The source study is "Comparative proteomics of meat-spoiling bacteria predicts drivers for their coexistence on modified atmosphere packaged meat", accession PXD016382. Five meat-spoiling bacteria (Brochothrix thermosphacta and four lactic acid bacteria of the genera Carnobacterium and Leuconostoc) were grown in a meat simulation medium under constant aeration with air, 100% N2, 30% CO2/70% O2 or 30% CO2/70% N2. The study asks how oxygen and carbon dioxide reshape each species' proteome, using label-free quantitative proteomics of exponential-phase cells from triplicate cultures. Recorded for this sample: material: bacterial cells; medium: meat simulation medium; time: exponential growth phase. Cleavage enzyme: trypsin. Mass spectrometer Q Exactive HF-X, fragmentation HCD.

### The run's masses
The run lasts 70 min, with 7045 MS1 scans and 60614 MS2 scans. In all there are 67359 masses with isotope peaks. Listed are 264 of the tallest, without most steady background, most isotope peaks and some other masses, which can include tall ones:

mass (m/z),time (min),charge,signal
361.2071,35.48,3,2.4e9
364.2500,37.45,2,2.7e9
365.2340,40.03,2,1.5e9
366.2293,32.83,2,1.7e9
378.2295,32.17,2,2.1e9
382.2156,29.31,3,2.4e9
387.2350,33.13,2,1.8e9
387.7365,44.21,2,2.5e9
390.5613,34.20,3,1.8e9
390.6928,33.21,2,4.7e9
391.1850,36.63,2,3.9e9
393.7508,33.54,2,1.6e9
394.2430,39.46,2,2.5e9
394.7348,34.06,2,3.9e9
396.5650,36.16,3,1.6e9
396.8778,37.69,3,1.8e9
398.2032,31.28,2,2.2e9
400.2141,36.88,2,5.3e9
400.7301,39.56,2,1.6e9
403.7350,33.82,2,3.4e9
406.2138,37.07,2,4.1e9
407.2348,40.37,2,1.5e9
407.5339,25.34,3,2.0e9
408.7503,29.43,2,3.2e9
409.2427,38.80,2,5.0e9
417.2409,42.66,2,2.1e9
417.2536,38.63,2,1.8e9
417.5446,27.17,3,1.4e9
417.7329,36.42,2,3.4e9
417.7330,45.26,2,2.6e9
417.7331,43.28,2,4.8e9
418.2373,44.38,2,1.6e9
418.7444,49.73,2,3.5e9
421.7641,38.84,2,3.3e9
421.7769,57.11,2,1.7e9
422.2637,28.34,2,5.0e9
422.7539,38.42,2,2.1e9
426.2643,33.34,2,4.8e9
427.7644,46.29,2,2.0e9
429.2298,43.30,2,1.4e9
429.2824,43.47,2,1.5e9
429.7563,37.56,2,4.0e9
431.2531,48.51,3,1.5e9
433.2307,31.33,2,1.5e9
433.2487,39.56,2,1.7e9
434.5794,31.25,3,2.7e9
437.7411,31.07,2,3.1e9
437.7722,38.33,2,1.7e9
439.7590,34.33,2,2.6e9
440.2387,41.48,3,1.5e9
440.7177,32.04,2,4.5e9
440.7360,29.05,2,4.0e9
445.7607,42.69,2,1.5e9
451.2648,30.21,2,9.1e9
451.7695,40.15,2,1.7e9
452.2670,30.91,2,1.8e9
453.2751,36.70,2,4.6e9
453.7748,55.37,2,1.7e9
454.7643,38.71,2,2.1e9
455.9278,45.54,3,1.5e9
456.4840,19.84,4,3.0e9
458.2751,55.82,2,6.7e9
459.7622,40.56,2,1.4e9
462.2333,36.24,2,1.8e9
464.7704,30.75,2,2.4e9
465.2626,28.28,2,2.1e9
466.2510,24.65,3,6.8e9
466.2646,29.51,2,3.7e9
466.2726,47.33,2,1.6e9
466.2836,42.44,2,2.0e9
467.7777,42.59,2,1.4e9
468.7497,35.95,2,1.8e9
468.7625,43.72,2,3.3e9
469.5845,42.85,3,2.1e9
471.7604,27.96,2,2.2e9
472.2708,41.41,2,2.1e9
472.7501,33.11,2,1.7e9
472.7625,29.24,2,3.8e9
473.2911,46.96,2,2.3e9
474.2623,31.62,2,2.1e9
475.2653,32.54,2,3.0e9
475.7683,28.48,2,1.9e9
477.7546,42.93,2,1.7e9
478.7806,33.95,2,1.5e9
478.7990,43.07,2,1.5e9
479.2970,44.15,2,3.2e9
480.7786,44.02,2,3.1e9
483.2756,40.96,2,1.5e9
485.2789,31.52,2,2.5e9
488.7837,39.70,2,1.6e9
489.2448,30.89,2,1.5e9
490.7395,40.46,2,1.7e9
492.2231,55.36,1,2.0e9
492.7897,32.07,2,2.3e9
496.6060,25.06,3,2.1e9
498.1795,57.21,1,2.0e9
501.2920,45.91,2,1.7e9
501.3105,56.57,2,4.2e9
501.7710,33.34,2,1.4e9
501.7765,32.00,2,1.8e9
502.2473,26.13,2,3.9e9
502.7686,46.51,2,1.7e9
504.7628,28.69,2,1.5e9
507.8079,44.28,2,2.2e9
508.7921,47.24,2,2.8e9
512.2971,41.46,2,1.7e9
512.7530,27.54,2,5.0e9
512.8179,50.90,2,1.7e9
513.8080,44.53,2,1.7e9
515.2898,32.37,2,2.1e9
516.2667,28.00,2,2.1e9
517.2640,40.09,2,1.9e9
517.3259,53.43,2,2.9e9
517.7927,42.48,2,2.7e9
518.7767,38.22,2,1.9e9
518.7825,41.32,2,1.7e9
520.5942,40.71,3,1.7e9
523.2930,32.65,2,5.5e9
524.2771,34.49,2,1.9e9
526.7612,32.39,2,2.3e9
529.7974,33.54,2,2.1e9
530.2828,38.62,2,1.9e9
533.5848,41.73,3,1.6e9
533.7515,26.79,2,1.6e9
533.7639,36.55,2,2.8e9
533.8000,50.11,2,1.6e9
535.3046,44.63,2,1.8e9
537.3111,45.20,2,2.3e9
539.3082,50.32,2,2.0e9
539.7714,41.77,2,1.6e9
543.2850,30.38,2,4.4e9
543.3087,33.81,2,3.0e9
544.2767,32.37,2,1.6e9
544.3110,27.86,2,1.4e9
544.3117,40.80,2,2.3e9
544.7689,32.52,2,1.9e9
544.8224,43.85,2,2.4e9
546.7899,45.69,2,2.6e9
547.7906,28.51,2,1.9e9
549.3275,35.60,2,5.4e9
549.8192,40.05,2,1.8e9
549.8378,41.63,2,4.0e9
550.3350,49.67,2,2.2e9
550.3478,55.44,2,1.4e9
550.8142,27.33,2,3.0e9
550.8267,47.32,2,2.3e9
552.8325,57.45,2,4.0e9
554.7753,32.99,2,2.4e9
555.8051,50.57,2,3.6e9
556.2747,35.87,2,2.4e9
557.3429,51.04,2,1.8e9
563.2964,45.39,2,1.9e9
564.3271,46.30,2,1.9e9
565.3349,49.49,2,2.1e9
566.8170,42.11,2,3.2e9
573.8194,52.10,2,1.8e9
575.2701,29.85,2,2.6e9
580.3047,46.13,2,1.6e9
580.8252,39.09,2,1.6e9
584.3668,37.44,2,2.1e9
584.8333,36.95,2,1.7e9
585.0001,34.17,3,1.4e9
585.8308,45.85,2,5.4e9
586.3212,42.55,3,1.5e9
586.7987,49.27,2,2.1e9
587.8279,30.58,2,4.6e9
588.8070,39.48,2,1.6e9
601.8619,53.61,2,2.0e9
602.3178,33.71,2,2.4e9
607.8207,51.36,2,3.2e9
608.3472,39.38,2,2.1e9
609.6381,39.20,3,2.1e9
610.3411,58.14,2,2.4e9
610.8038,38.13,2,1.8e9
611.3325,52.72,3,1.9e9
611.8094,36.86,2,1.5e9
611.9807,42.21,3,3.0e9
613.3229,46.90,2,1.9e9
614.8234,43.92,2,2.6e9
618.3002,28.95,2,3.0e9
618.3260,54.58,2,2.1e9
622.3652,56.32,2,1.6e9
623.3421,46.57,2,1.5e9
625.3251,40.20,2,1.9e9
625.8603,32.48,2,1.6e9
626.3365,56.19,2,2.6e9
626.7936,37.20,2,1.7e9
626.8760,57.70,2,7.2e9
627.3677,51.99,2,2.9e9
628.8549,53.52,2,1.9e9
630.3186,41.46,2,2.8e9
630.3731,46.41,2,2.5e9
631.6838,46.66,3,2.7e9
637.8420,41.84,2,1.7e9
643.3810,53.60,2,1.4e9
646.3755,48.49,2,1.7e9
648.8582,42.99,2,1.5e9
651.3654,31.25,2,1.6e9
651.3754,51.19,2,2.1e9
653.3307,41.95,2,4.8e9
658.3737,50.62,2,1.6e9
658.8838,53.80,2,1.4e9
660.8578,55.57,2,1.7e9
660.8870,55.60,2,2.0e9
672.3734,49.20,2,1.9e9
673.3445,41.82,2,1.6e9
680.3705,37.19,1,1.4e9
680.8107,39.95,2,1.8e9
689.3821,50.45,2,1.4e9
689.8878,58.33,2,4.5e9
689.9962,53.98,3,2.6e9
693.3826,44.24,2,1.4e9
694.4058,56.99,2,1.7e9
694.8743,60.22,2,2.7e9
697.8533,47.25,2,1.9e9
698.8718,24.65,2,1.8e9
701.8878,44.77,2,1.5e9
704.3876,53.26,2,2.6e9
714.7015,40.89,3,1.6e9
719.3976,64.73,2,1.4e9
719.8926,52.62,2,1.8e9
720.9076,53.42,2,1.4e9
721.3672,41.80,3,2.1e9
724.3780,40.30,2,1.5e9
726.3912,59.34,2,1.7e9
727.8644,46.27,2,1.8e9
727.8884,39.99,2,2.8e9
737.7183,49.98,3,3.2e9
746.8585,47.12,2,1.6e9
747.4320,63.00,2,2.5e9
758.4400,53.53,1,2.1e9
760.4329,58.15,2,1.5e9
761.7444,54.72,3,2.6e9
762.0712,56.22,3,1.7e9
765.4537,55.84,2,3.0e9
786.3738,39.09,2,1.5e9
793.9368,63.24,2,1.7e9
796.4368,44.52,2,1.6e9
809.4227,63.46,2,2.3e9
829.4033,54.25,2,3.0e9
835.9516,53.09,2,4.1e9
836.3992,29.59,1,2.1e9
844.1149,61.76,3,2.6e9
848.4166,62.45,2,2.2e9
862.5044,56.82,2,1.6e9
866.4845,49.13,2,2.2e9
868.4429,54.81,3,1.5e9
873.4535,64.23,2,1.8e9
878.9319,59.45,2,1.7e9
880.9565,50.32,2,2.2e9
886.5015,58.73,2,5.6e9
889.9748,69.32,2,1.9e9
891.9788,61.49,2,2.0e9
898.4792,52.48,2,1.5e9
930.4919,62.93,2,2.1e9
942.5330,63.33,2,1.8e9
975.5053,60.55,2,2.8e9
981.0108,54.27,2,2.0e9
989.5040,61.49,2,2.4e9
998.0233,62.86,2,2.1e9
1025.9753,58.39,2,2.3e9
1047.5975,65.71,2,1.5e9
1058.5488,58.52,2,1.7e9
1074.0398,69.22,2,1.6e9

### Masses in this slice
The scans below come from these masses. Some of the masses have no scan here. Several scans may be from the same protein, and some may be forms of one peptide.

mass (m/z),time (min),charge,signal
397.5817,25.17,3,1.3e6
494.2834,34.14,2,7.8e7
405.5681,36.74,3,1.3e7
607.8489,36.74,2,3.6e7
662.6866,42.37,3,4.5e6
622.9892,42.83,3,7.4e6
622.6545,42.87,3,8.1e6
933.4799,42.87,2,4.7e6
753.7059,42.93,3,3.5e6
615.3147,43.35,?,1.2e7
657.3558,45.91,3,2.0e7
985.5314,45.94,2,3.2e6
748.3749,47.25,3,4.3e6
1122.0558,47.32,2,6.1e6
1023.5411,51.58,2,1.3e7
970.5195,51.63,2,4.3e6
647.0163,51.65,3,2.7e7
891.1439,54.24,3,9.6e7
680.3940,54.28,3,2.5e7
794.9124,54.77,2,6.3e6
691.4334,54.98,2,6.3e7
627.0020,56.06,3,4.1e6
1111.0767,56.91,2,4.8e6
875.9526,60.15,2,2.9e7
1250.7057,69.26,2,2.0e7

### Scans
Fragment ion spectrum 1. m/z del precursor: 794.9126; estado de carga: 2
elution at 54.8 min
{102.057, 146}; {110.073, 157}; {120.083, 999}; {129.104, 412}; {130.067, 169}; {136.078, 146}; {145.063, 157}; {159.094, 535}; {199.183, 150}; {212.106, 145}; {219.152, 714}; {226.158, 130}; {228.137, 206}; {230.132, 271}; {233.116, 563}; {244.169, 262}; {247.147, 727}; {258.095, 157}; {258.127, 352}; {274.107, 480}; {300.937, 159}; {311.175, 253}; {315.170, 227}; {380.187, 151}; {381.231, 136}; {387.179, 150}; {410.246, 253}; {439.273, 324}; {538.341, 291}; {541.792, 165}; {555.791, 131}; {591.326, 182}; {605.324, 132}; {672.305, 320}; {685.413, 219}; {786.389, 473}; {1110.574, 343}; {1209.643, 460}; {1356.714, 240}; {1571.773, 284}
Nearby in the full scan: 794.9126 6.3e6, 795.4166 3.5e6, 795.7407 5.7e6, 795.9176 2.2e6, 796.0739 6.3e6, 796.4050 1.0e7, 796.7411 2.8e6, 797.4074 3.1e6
Possible peptides: {"WAEDGLKPNVVFVD": "leaning, 80%"}
Peak identities:
* 102.057 = imm E
* 120.083 = imm F
* 159.094 = imm W
* 212.106 = internal PN
* 219.152 = internal VF-CO
* 226.158 = internal KP
* 230.132 = a2
* 233.116 = y2
* 247.147 = internal VF
* 258.127 = b2
* 311.175 = internal PNV
* 380.187 = y3
* 410.246 = internal PNVV
* 439.273 = internal KPNV
* 555.791 = b10++
* 605.324 = b11++
* 672.305 = b6
* 1110.574 = b10
* 1209.643 = b11
* 1356.714 = b12

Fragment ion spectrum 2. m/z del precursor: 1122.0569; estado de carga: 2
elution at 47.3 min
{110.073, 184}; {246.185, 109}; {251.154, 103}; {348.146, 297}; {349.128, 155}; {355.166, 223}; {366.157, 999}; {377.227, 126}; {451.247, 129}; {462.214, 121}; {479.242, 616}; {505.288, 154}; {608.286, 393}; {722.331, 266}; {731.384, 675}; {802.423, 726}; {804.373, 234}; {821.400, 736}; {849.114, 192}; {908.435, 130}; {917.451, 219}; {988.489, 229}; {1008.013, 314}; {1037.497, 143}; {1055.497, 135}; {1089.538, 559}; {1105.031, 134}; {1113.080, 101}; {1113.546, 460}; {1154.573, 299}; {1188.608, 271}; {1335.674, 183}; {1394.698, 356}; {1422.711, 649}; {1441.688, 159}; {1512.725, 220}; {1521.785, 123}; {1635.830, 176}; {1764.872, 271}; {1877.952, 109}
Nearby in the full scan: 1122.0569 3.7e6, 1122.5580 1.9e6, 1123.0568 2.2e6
Possible peptides: {"NNHIENVSFVTADAPEQMVK": "confident, 99%"}
Peak identities:
* 110.073 = imm H
* 246.185 = y2
* 251.154 = internal HI
* 348.146 = b3-H2O
* 349.128 = b3-NH3
* 355.166 = internal PEQ
* 366.157 = b3
* 377.227 = y3
* 451.247 = a4
* 462.214 = b4-NH3
* 479.242 = b4
* 505.288 = y4
* 608.286 = b5
* 722.331 = b6
* 731.384 = y6
* 802.423 = y7
* 804.373 = b7-NH3
* 821.400 = b7
* 908.435 = b8
* 917.451 = y8
* 988.489 = y9
* 1008.013 = y18++
* 1037.497 = b9-H2O
* 1055.497 = b9
* 1089.538 = y10
* 1113.546 = prec-NH3++
* 1154.573 = b10
* 1188.608 = y11
* 1335.674 = y12
* 1422.711 = y13
* 1441.688 = b13
* 1512.725 = b14
* 1521.785 = y14
* 1635.830 = y15
* 1764.872 = y16
* 1877.952 = y17

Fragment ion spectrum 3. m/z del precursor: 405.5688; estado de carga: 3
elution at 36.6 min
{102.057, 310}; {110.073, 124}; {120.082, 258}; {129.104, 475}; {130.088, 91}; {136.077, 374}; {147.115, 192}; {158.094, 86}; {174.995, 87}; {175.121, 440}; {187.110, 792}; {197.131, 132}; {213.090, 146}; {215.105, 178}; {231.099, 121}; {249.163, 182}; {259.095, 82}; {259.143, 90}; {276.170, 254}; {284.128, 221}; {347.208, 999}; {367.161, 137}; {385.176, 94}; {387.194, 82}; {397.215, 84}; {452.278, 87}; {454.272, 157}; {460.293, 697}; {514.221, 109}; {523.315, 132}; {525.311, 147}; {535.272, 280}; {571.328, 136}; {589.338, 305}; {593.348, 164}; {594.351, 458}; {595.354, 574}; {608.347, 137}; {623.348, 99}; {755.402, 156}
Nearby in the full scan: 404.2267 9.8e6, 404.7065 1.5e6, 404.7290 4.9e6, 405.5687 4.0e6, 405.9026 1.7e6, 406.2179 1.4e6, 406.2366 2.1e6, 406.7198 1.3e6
Possible peptides: {"KLPDATEIATR": "confident, 99%"}
Peak identities:
* 102.057 = imm E
* 158.094 = y1-NH3
* 175.121 = y1
* 213.090 = internal PD
* 231.099 = internal TE
* 259.143 = y2-NH3
* 276.170 = y2
* 284.128 = internal PDA
* 347.208 = y3
* 385.176 = internal PDAT
* 397.215 = internal LPDA
* 454.272 = b4
* 460.293 = y4
* 514.221 = internal PDATE
* 525.311 = b5
* 571.328 = y5-H2O
* 589.338 = y5
* 608.347 = b6-H2O
* 755.402 = b7

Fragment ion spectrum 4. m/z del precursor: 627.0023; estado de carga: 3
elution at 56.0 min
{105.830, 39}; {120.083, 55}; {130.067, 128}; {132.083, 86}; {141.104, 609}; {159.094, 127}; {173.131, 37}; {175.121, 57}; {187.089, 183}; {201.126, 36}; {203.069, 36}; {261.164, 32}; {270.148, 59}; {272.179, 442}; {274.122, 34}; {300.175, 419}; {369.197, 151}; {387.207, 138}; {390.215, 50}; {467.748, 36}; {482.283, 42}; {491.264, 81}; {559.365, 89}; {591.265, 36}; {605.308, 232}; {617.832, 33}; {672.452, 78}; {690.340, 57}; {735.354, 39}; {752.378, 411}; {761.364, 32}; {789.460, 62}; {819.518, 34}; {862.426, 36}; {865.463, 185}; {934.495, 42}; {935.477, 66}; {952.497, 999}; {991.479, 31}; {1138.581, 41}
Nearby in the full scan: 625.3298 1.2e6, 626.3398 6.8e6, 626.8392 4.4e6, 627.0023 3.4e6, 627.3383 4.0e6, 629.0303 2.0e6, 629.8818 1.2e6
Possible peptides: {"KIYGVEVVETAVEDAEK": "leaning, 80%"}
Peak identities:
* 130.067 = y2-NH3++
* 591.265 = y5
* 690.340 = y6
* 789.460 = b7
* 862.426 = y8
* 991.479 = y9
Probably co-isolated: LWSLFNTTNR [z=2] - y1 175.121, b2 300.175, b3 387.207, y3 390.215, y4 491.264, y5 605.308, y6 752.378, y7 865.463, y8 952.497, y9 1138.581

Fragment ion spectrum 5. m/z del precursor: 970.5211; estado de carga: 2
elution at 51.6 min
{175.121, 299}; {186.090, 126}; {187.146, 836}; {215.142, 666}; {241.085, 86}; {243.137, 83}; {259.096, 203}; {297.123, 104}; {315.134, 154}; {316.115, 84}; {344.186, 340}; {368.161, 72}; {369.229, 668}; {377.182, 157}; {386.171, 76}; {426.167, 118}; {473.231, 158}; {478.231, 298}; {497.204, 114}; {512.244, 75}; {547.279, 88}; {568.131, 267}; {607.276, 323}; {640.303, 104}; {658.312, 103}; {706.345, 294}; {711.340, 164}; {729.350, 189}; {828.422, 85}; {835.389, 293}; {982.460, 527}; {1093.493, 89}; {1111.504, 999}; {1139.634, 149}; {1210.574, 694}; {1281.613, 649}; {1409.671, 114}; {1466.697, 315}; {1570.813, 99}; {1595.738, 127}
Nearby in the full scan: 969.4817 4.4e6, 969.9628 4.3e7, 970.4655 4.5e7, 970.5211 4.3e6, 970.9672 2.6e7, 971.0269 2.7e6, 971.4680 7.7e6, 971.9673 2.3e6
Possible peptides: no confident match

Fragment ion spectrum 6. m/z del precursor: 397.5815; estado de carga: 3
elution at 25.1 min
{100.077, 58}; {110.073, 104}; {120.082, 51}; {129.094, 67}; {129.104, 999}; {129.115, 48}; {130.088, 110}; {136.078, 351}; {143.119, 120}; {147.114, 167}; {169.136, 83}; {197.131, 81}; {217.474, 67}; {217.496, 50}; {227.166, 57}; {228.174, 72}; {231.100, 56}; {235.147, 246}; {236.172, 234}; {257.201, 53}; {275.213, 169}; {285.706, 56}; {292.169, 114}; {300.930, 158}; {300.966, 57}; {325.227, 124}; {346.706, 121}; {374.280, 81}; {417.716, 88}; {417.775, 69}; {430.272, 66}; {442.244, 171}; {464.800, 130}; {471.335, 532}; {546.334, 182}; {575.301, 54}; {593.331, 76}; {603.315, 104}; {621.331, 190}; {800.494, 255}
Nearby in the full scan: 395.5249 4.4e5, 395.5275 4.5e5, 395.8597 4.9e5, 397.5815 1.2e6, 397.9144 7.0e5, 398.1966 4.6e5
Possible peptides: {"VYKTEVPVKK": "confident, 99%"}
Peak identities:
* 129.104 = y1-H2O
* 130.088 = y1-NH3
* 136.078 = imm Y
* 147.114 = y1
* 169.136 = internal VP-CO
* 197.131 = internal VP
* 228.174 = internal VK
* 231.100 = internal TE
* 235.147 = a2
* 236.172 = y4++
* 257.201 = y2-H2O
* 275.213 = y2
* 285.706 = y5++
* 292.169 = internal YK
* 325.227 = internal PVK
* 374.280 = y3
* 464.800 = y8++
* 471.335 = y4
* 546.334 = y9++
* 603.315 = b5-H2O
* 621.331 = b5
* 800.494 = y7

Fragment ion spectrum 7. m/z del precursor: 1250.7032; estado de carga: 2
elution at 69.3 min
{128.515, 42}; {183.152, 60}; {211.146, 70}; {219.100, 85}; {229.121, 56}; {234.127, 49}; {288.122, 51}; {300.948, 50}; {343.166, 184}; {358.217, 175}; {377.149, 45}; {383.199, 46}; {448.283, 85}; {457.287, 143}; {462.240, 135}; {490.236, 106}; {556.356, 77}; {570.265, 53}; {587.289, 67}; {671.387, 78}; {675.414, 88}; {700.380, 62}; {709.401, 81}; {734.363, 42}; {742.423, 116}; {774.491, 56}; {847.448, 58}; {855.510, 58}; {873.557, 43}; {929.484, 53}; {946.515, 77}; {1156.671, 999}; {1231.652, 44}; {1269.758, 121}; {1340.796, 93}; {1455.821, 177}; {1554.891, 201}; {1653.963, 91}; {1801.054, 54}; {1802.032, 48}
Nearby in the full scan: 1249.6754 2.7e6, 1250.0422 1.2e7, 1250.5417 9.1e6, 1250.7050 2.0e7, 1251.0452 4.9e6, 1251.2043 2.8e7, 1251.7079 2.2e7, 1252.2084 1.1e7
Possible peptides: {"IDNFPIFVVDAIPGEVVNLSITK": "confident, 99%"}
Peak identities:
* 183.152 = internal PI-CO
* 211.146 = internal PI
* 229.121 = b2
* 343.166 = b3
* 358.217 = internal FPI
* 377.149 = internal DNF
* 383.199 = internal PGEV
* 448.283 = y4
* 457.287 = internal PIFV
* 462.240 = a4
* 490.236 = b4
* 556.356 = internal PIFVV
* 570.265 = b5-NH3
* 587.289 = b5
* 671.387 = internal PIFVVD
* 675.414 = y6
* 700.380 = b6
* 847.448 = b7
* 873.557 = y8
* 929.484 = b8-NH3
* 946.515 = b8
* 1156.671 = y11
* 1231.652 = b11
* 1269.758 = y12
* 1340.796 = y13
* 1455.821 = y14
* 1554.891 = y15
* 1653.963 = y16

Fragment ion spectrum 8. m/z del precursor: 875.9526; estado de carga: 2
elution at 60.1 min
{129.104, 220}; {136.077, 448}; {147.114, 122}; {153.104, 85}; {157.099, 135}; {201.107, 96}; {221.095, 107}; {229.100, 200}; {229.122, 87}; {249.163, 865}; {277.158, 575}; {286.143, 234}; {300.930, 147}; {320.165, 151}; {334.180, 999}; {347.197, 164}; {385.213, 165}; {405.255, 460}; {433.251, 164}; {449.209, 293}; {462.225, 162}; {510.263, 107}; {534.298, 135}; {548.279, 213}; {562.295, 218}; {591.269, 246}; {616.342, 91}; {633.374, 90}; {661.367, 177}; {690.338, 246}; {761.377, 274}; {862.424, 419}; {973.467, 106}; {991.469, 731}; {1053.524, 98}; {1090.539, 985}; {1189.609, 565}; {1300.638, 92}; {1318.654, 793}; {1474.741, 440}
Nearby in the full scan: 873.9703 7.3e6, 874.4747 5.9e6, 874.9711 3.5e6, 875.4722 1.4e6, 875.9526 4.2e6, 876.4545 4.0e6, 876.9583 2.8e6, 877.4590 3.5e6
Possible peptides: {"IYGVEVVETAVEDAEK": "confident, 99%"}
Peak identities:
* 129.104 = y1-H2O
* 136.077 = imm Y
* 147.114 = y1
* 157.099 = internal GV
* 221.095 = internal YG
* 229.122 = internal VE
* 249.163 = a2
* 277.158 = b2
* 286.143 = internal GVE
* 320.165 = internal YGV
* 334.180 = b3
* 347.197 = y3
* 385.213 = internal GVEV
* 405.255 = a4
* 433.251 = b4
* 449.209 = internal YGVE
* 462.225 = y4
* 534.298 = a5
* 562.295 = b5
* 591.269 = y5
* 661.367 = b6
* 690.338 = y6
* 761.377 = y7
* 862.424 = y8
* 973.467 = y9-H2O
* 991.469 = y9
* 1090.539 = y10
* 1189.609 = y11
* 1300.638 = y12-H2O
* 1318.654 = y12
* 1474.741 = y14

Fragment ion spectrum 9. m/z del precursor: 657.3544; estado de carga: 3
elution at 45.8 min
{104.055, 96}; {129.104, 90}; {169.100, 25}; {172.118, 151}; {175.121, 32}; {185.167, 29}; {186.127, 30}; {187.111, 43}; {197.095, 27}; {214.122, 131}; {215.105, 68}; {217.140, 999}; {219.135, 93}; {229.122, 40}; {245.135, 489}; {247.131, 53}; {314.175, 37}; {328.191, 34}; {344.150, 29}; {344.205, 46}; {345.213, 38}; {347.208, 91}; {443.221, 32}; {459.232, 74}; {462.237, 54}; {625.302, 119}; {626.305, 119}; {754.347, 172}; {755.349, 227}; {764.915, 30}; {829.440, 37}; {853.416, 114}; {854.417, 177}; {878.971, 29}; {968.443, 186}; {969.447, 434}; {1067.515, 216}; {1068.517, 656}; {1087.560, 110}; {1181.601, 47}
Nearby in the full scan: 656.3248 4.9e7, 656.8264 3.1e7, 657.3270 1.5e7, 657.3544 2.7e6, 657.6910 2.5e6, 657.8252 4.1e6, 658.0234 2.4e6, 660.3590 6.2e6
Possible peptides: {"VNVEVDVKPTLGMENPTK": "fairly confident, 90%"}
Peak identities:
* 104.055 = imm M
* 129.104 = y1-H2O
* 186.127 = a2
* 197.095 = b2-NH3
* 214.122 = b2
* 328.191 = y3-NH3
* 345.213 = y3
* 764.915 = y14++
* 829.440 = y15++
* 878.971 = y16++
* 1087.560 = y10
Probably co-isolated: MIVDVEYDATR [z=2] - y1 175.121, b2 245.135, b3 344.205, y3 347.208, b4 459.232, y4 462.237, y5 625.302, y6 754.347, y7 853.416, y8 968.443, y9 1067.515

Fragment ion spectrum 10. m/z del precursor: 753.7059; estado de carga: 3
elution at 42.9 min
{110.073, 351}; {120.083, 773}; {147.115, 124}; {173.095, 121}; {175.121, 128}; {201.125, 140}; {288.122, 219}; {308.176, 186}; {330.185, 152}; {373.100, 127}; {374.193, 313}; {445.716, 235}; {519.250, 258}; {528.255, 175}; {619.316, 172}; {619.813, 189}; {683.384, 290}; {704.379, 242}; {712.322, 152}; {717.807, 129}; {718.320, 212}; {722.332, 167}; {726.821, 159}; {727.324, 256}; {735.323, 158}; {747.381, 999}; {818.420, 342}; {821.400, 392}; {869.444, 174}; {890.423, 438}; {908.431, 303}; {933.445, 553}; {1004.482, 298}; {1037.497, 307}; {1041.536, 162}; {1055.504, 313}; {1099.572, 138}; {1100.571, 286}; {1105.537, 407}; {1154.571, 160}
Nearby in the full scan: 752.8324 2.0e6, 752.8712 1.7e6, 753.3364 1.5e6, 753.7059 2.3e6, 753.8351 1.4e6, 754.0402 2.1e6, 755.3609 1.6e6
Relative to scan 2, the neutral mass is about 16.00 Da heavier. Shared peaks include scan 2's b6, b7, b8, b9 and b10. Moved by the same mass: scan 2's y6 to 747.381, y7 to 818.420, y8 to 933.445, y9 to 1004.482, y10 to 1105.537.
Possible peptides: {"NNHIENVSFVTADAPEQM(ox)VK": "confident, 99%"}
Peak identities:
* 110.073 = imm H
* 120.083 = imm F
* 147.115 = y1
* 173.095 = internal TA
* 201.125 = internal VT
* 288.122 = internal TAD
* 374.193 = y6++
* 445.716 = b8-H2O++
* 519.250 = b9-H2O++
* 528.255 = b9++
* 619.316 = b11-H2O++
* 619.813 = b11-H2O++ 13C
* 683.384 = y6-CH4SO
* 722.332 = b6
* 747.381 = y6
* 818.420 = y7
* 821.400 = b7
* 869.444 = y8-CH4SO
* 890.423 = b8-H2O
* 908.431 = b8
* 933.445 = y8
* 1004.482 = y9
* 1037.497 = b9-H2O
* 1041.536 = y10-CH4SO
* 1055.504 = b9
* 1105.537 = y10
* 1154.571 = b10

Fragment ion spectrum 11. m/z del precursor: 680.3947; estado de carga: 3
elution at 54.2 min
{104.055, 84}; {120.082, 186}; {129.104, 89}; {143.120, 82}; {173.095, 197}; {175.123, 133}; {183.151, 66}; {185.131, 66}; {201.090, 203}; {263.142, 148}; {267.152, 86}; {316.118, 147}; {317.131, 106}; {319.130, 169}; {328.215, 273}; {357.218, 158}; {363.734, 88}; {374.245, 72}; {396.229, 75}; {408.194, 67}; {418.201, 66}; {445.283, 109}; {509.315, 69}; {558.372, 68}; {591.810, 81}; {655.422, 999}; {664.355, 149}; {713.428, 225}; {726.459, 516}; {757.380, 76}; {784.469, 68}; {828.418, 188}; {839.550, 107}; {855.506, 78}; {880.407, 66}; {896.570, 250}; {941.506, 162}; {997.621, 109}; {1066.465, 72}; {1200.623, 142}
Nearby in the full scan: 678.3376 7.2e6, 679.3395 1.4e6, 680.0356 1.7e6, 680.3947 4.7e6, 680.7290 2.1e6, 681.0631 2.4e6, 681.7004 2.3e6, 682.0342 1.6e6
Possible peptides: {"AEDVDKVAITTGIAPLANLK": "confident, 99%"}
Peak identities:
* 129.104 = y1-H2O
* 173.095 = a2
* 185.131 = internal AI
* 201.090 = b2
* 316.118 = b3
* 328.215 = y6++
* 357.218 = y3-NH3
* 363.734 = y7++
* 374.245 = y3
* 396.229 = internal PLAN
* 445.283 = y4
* 509.315 = internal PLANL
* 558.372 = y5
* 591.810 = b12-H2O++
* 655.422 = y6
* 726.459 = y7
* 757.380 = b7
* 828.418 = b8
* 839.550 = y8
* 896.570 = y9
* 941.506 = b9
* 997.621 = y10
* 1200.623 = b12

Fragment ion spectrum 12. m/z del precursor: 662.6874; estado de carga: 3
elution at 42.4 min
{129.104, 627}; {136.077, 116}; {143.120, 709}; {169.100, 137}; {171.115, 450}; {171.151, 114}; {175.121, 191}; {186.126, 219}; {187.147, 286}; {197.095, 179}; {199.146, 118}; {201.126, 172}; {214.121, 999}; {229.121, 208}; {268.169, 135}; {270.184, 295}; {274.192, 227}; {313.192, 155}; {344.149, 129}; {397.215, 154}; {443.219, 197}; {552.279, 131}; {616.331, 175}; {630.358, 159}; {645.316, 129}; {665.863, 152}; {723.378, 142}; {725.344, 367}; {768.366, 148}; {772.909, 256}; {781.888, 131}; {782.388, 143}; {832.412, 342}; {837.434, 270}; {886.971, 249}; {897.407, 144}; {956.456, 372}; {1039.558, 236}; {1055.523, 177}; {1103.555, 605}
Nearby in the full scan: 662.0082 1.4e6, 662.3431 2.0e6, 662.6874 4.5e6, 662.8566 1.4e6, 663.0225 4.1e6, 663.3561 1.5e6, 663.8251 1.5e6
Against scan 9, this peptide measures about 16.00 Da heavier. Shared peaks include that scan's b2. Moved by the same mass, divided by the ion's charge: that scan's y10 to 1103.555, y14++ to 772.909, y15++ to 837.434, y16++ to 886.971.
Possible peptides: {"VNVEVDVKPTLGM(ox)ENPTK": "fairly confident, 90%"}
Peak identities:
* 129.104 = y1-H2O
* 186.126 = a2
* 197.095 = b2-NH3
* 214.121 = b2
* 313.192 = b3
* 344.149 = internal EVD
* 443.219 = internal VEVD
* 552.279 = y10++
* 616.331 = y11++
* 665.863 = y12++
* 723.378 = y13++
* 772.909 = y14++
* 837.434 = y15++
* 886.971 = y16++
* 1039.558 = y10-CH4SO
* 1103.555 = y10

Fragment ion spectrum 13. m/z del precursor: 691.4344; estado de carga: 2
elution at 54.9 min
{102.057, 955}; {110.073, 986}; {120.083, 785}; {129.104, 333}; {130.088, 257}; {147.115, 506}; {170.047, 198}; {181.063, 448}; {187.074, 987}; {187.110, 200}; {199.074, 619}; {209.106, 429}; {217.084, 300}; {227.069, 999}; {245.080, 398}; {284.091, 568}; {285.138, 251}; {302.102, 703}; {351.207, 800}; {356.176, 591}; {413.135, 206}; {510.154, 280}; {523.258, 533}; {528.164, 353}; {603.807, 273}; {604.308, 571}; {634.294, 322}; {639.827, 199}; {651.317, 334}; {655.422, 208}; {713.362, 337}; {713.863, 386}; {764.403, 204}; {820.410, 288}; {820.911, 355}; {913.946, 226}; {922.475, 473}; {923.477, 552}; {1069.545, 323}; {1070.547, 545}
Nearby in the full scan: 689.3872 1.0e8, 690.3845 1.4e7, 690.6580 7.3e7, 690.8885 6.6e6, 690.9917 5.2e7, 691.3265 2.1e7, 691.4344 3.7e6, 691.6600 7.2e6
Possible peptides: {"VAITTGIAPLANLK": "tentative, 55%"}
Peak identities:
* 129.104 = y1-H2O
* 130.088 = y1-NH3
* 147.115 = y1
* 655.422 = y6

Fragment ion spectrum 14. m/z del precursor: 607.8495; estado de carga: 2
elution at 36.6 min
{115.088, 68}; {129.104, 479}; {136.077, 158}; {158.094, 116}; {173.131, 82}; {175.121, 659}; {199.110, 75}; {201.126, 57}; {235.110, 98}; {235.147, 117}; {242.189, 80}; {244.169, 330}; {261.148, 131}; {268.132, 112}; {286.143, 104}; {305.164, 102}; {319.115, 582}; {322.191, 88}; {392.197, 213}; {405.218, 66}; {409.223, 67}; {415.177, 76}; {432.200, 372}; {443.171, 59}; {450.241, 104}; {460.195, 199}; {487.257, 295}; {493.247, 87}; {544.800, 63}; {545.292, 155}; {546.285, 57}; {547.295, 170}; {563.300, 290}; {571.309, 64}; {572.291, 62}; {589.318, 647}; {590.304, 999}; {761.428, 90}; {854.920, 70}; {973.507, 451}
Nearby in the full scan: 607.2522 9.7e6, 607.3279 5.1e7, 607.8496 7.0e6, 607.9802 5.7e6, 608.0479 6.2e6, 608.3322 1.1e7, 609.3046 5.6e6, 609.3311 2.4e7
Possible peptides: {"KLPDATEIATR": "fairly confident, 90%"}
Peak identities:
* 158.094 = y1-NH3
* 175.121 = y1
* 242.189 = b2
* 487.257 = y9++
* 761.428 = y7
* 973.507 = y9

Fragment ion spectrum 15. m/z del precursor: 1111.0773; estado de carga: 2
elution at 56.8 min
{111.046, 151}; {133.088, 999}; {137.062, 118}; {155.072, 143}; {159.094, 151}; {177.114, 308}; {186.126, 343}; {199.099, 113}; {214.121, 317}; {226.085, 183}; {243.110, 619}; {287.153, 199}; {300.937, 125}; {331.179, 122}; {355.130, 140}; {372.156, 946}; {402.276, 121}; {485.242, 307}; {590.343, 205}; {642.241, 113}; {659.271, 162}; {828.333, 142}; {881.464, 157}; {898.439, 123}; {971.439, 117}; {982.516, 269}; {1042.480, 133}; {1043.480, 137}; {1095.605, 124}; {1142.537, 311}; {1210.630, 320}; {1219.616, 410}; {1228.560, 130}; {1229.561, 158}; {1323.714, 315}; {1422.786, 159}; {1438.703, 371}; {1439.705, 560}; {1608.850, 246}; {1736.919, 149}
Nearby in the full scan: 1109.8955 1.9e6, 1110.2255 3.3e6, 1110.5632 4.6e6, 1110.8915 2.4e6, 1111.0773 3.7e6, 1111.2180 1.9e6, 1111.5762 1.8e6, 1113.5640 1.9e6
Possible peptides: {"NQEIQGEVIDITYQGMGVVK": "confident, 99%"}
Peak identities:
* 226.085 = b2-NH3
* 243.110 = b2
* 355.130 = b3-NH3
* 372.156 = b3
* 402.276 = y4
* 485.242 = b4
* 590.343 = y6
* 881.464 = y8
* 898.439 = b8
* 982.516 = y9
* 1095.605 = y10
* 1210.630 = y11
* 1323.714 = y12
* 1422.786 = y13
* 1608.850 = y15
* 1736.919 = y16

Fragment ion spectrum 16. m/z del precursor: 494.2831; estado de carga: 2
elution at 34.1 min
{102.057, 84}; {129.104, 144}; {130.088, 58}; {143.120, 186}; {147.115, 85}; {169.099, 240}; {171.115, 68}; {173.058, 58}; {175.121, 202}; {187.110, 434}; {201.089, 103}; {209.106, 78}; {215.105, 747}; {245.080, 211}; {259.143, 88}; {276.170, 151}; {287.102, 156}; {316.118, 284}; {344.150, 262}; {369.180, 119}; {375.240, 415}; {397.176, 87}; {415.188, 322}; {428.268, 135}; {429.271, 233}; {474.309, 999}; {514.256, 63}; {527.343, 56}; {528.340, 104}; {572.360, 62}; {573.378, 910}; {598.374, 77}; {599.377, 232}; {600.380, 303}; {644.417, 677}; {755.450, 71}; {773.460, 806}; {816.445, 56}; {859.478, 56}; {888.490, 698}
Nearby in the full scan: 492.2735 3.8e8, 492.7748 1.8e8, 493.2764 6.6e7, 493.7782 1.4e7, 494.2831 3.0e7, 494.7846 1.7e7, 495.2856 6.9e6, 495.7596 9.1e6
Possible peptides: {"VDEAVVVTR": "confident, 99%"}
Peak identities:
* 102.057 = imm E
* 143.120 = internal AV-CO
* 171.115 = internal AV
* 175.121 = y1
* 187.110 = a2
* 201.089 = internal EA
* 215.105 = b2
* 245.080 = internal DE
* 259.143 = y2-NH3
* 276.170 = y2
* 316.118 = internal DEA
* 344.150 = b3
* 375.240 = y3
* 397.176 = b4-H2O
* 415.188 = b4
* 474.309 = y4
* 514.256 = b5
* 573.378 = y5
* 644.417 = y6
* 755.450 = y7-H2O
* 773.460 = y7
* 888.490 = y8

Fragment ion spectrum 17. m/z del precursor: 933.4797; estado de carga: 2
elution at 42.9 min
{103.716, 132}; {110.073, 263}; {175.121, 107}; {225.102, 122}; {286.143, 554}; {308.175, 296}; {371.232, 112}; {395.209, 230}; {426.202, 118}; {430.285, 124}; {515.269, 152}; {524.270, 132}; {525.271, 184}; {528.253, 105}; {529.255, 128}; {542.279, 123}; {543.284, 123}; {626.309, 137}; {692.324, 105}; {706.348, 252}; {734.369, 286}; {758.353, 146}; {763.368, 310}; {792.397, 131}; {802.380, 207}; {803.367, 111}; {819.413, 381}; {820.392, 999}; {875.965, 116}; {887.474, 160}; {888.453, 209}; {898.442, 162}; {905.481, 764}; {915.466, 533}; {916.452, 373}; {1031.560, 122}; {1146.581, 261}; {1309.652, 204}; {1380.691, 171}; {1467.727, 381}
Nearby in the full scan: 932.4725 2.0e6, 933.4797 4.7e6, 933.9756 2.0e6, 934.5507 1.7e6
Possible peptides: {"DLGISAYDEETNKGVVR": "confident, 99%"}
Peak identities:
* 175.121 = y1
* 286.143 = b3
* 371.232 = internal LGIS
* 430.285 = y4
* 734.369 = y13++
* 819.413 = y15++
* 875.965 = y16++
* 1031.560 = y9
* 1146.581 = y10
* 1309.652 = y11
* 1380.691 = y12
* 1467.727 = y13

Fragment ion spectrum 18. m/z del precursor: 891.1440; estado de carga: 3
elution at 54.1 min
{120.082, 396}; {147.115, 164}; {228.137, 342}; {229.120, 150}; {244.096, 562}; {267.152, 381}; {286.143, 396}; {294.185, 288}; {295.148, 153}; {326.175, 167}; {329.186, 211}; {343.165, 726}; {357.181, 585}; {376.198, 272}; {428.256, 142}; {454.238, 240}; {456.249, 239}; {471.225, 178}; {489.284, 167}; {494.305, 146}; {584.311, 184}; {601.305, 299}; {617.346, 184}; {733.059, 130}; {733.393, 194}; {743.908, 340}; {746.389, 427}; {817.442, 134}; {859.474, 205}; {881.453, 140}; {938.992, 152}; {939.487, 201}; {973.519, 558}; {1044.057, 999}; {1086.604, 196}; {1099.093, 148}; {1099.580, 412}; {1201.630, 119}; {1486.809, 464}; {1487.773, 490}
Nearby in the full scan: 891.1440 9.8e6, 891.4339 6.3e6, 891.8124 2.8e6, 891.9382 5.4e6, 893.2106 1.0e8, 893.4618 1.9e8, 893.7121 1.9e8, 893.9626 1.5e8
Possible peptides: {"IDGAVQPIDQFPQTTHVESITVFK at M+1": "confident, 99%"}
Peak identities:
* 120.082 = imm F
* 147.115 = y1
* 228.137 = internal VQ
* 229.120 = b2
* 244.096 = internal DQ
* 286.143 = b3
* 294.185 = y2
* 326.175 = internal PID
* 329.186 = a4
* 343.165 = internal DGAV
* 357.181 = b4
* 428.256 = a5
* 454.238 = internal QPID
* 456.249 = b5
* 494.305 = y4
* 584.311 = b6
* 601.305 = internal PIDQF
* 743.908 = y13++
* 817.442 = y14++
* 938.992 = y16++
* 939.487 = y16++ 13C
* 1044.057 = y18++
* 1099.580 = y19-NH3++
* 1486.809 = y13

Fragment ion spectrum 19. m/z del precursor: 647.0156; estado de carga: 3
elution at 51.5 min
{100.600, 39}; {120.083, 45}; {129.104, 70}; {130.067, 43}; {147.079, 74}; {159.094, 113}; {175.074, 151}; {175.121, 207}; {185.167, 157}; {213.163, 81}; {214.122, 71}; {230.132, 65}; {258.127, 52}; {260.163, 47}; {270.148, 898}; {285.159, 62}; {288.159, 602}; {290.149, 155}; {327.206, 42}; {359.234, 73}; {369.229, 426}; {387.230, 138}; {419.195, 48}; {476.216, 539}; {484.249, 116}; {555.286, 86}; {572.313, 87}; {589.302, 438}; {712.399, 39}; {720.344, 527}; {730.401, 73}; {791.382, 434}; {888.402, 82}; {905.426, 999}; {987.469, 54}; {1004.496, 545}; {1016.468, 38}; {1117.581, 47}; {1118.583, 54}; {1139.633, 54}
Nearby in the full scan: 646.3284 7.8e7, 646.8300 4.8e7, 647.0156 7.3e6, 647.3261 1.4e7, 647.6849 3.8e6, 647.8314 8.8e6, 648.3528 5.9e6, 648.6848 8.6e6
Possible peptides: {"WAEDGLKPNVVFVDPPR": "fairly confident, 90%"}
Peak identities:
* 120.083 = imm F
* 159.094 = imm W
* 175.121 = y1
* 230.132 = a2
* 258.127 = b2
* 369.229 = y3
* 730.401 = y6
* 1139.633 = y10
Probably co-isolated: SSIVNAMLGEDR [z=2] - b2 175.074, b3 288.159, y2 290.149, b4 387.230, y3 419.195, y4 476.216, b6 572.313, y5 589.302, y6 720.344, y7 791.382, y8 905.426, y9 1004.496, y10 1117.581

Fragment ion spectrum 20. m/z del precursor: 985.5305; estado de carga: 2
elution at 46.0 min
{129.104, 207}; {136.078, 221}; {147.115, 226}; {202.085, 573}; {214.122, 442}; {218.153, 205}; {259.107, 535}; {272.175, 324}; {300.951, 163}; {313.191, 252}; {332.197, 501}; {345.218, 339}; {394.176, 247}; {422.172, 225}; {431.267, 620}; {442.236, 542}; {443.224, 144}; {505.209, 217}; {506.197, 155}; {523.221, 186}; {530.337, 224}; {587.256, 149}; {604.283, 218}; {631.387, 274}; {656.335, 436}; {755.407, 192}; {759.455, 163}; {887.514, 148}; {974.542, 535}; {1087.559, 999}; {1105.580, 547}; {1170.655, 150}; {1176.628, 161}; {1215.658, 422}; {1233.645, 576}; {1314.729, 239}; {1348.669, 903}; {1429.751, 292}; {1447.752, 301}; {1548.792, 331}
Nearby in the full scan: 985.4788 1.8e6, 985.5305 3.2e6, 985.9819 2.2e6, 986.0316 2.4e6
Same neutral mass as scan 9, at another charge and at about the same time. The peaks in common include scan 9's b2, y3 and y10.
Possible peptides: {"VNVEVDVKPTLGMENPTK": "confident, 99%"}
Peak identities:
* 129.104 = y1-H2O
* 147.115 = y1
* 214.122 = b2
* 313.191 = b3
* 345.218 = y3
* 442.236 = b4
* 656.335 = b6
* 755.407 = b7
* 1087.559 = y10
* 1215.658 = y11
* 1314.729 = y12
* 1429.751 = y13

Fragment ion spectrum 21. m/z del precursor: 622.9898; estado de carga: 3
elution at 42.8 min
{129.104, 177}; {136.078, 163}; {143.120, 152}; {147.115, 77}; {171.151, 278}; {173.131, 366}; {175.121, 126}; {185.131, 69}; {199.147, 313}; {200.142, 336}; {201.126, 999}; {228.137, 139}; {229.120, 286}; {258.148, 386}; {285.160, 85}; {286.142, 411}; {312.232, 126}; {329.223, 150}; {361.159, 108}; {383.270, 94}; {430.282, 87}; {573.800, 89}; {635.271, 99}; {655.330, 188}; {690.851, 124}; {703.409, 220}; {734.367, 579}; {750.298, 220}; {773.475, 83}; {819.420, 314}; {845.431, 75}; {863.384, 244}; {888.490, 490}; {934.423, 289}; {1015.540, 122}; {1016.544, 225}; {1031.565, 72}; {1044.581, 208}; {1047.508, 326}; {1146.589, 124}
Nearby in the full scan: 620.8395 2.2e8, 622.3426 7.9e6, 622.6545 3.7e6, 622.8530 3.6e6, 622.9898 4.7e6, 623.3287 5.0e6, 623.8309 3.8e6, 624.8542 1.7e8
Possible peptides: {"DLGISAYDEETNKGVVR at M+1": "confident, 99%"}
Peak identities:
* 136.078 = imm Y
* 171.151 = internal VV-CO
* 175.121 = y1
* 199.147 = internal VV
* 201.126 = a2
* 229.120 = b2
* 258.148 = a3
* 286.142 = b3
* 430.282 = y4
* 573.800 = y10++
* 655.330 = y11++
* 690.851 = y12++
* 734.367 = y13++
* 773.475 = y7
* 819.420 = y15++
* 1031.565 = y9
* 1146.589 = y10

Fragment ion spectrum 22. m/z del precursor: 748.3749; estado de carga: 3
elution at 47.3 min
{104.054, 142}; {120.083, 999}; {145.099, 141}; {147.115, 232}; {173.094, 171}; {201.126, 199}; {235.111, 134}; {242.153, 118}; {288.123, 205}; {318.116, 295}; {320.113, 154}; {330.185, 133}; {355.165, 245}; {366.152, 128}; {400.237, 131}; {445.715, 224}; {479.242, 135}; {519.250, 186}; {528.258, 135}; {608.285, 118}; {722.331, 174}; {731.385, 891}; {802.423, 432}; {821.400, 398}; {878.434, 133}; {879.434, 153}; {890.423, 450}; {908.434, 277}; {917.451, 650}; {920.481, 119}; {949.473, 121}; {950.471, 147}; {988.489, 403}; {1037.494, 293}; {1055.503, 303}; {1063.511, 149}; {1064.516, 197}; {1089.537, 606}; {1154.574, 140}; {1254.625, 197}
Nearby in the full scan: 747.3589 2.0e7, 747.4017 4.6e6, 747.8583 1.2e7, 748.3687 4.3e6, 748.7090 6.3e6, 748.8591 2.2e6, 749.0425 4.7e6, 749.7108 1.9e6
The same neutral mass as scan 2, at another charge and at about the same time. The peaks in common include that scan's b8, b9, b10, y6, y7, y8, y9 and y10.
Possible peptides: {"NNHIENVSFVTADAPEQMVK": "confident, 99%"}
Peak identities:
* 104.054 = imm M
* 120.083 = imm F
* 145.099 = internal TA-CO
* 147.115 = y1
* 173.094 = internal TA
* 201.126 = internal VT
* 235.111 = internal SF
* 288.123 = internal TAD
* 355.165 = internal PEQ
* 366.152 = b3
* 445.715 = b8-H2O++
* 479.242 = b4
* 519.250 = b9-H2O++
* 528.258 = b9++
* 608.285 = b5
* 722.331 = b6
* 731.385 = y6
* 802.423 = y7
* 821.400 = b7
* 890.423 = b8-H2O
* 908.434 = b8
* 917.451 = y8
* 988.489 = y9
* 1037.494 = b9-H2O
* 1055.503 = b9
* 1089.537 = y10
* 1154.574 = b10

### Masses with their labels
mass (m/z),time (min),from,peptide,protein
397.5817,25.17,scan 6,VYKTEVPVKK,"RNA methyltransferase, TrmA family (A0ABM9V6X6)"
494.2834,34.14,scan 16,VDEAVVVTR,"RNA methyltransferase, TrmA family (A0ABM9V6X6)"
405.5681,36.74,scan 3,KLPDATEIATR,"RNA methyltransferase, TrmA family (A0ABM9V6X6)"
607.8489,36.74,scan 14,KLPDATEIATR,"RNA methyltransferase, TrmA family (A0ABM9V6X6)"
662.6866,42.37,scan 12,VNVEVDVKPTLGM(ox)ENPTK,"RNA methyltransferase, TrmA family (A0ABM9V6X6)"
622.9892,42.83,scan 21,DLGISAYDEETNKGVVR at M+1,"RNA methyltransferase, TrmA family (A0ABM9V6X6)"
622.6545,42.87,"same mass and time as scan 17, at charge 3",DLGISAYDEETNKGVVR,"RNA methyltransferase, TrmA family (A0ABM9V6X6)"
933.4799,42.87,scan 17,DLGISAYDEETNKGVVR,"RNA methyltransferase, TrmA family (A0ABM9V6X6)"
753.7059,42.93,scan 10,NNHIENVSFVTADAPEQM(ox)VK,"RNA methyltransferase, TrmA family (A0ABM9V6X6)"
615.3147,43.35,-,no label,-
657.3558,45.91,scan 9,VNVEVDVKPTLGMENPTK,"RNA methyltransferase, TrmA family (A0ABM9V6X6)"
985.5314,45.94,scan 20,VNVEVDVKPTLGMENPTK,"RNA methyltransferase, TrmA family (A0ABM9V6X6)"
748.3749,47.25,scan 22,NNHIENVSFVTADAPEQMVK,"RNA methyltransferase, TrmA family (A0ABM9V6X6)"
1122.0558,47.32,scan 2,NNHIENVSFVTADAPEQMVK,"RNA methyltransferase, TrmA family (A0ABM9V6X6)"
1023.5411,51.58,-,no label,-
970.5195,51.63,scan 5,no label,-
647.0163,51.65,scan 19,WAEDGLKPNVVFVDPPR,"RNA methyltransferase, TrmA family (A0ABM9V6X6)"
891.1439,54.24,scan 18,IDGAVQPIDQFPQTTHVESITVFK at M+1,"RNA methyltransferase, TrmA family (A0ABM9V6X6)"
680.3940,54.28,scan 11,AEDVDKVAITTGIAPLANLK,"RNA methyltransferase, TrmA family (A0ABM9V6X6)"
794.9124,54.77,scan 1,WAEDGLKPNVVFVD (uncertain),"RNA methyltransferase, TrmA family (A0ABM9V6X6), if the peptide is right"
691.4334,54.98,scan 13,VAITTGIAPLANLK (uncertain),"RNA methyltransferase, TrmA family (A0ABM9V6X6), if the peptide is right"
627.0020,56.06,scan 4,KIYGVEVVETAVEDAEK (uncertain),"RNA methyltransferase, TrmA family (A0ABM9V6X6), if the peptide is right"
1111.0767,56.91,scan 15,NQEIQGEVIDITYQGMGVVK,"RNA methyltransferase, TrmA family (A0ABM9V6X6)"
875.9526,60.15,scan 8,IYGVEVVETAVEDAEK,"RNA methyltransferase, TrmA family (A0ABM9V6X6)"
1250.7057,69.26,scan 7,IDNFPIFVVDAIPGEVVNLSITK,"RNA methyltransferase, TrmA family (A0ABM9V6X6)"

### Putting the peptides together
- Scans 2, 3, 6, 7, 8, 9, 10, 11, 12, 14, 15, 16, 17, 18, 19, 20, 21 and 22: 12 peptides of RNA methyltransferase, TrmA family (C122C_1358, A0ABM9V6X6). These scans cover residues 7-59, 80-99, 118-135, 176-184, 189-205, 228-238, 339-354, 358-394 and 437-460 of its 464 residues. Scans 1, 4 and 13 may belong here too.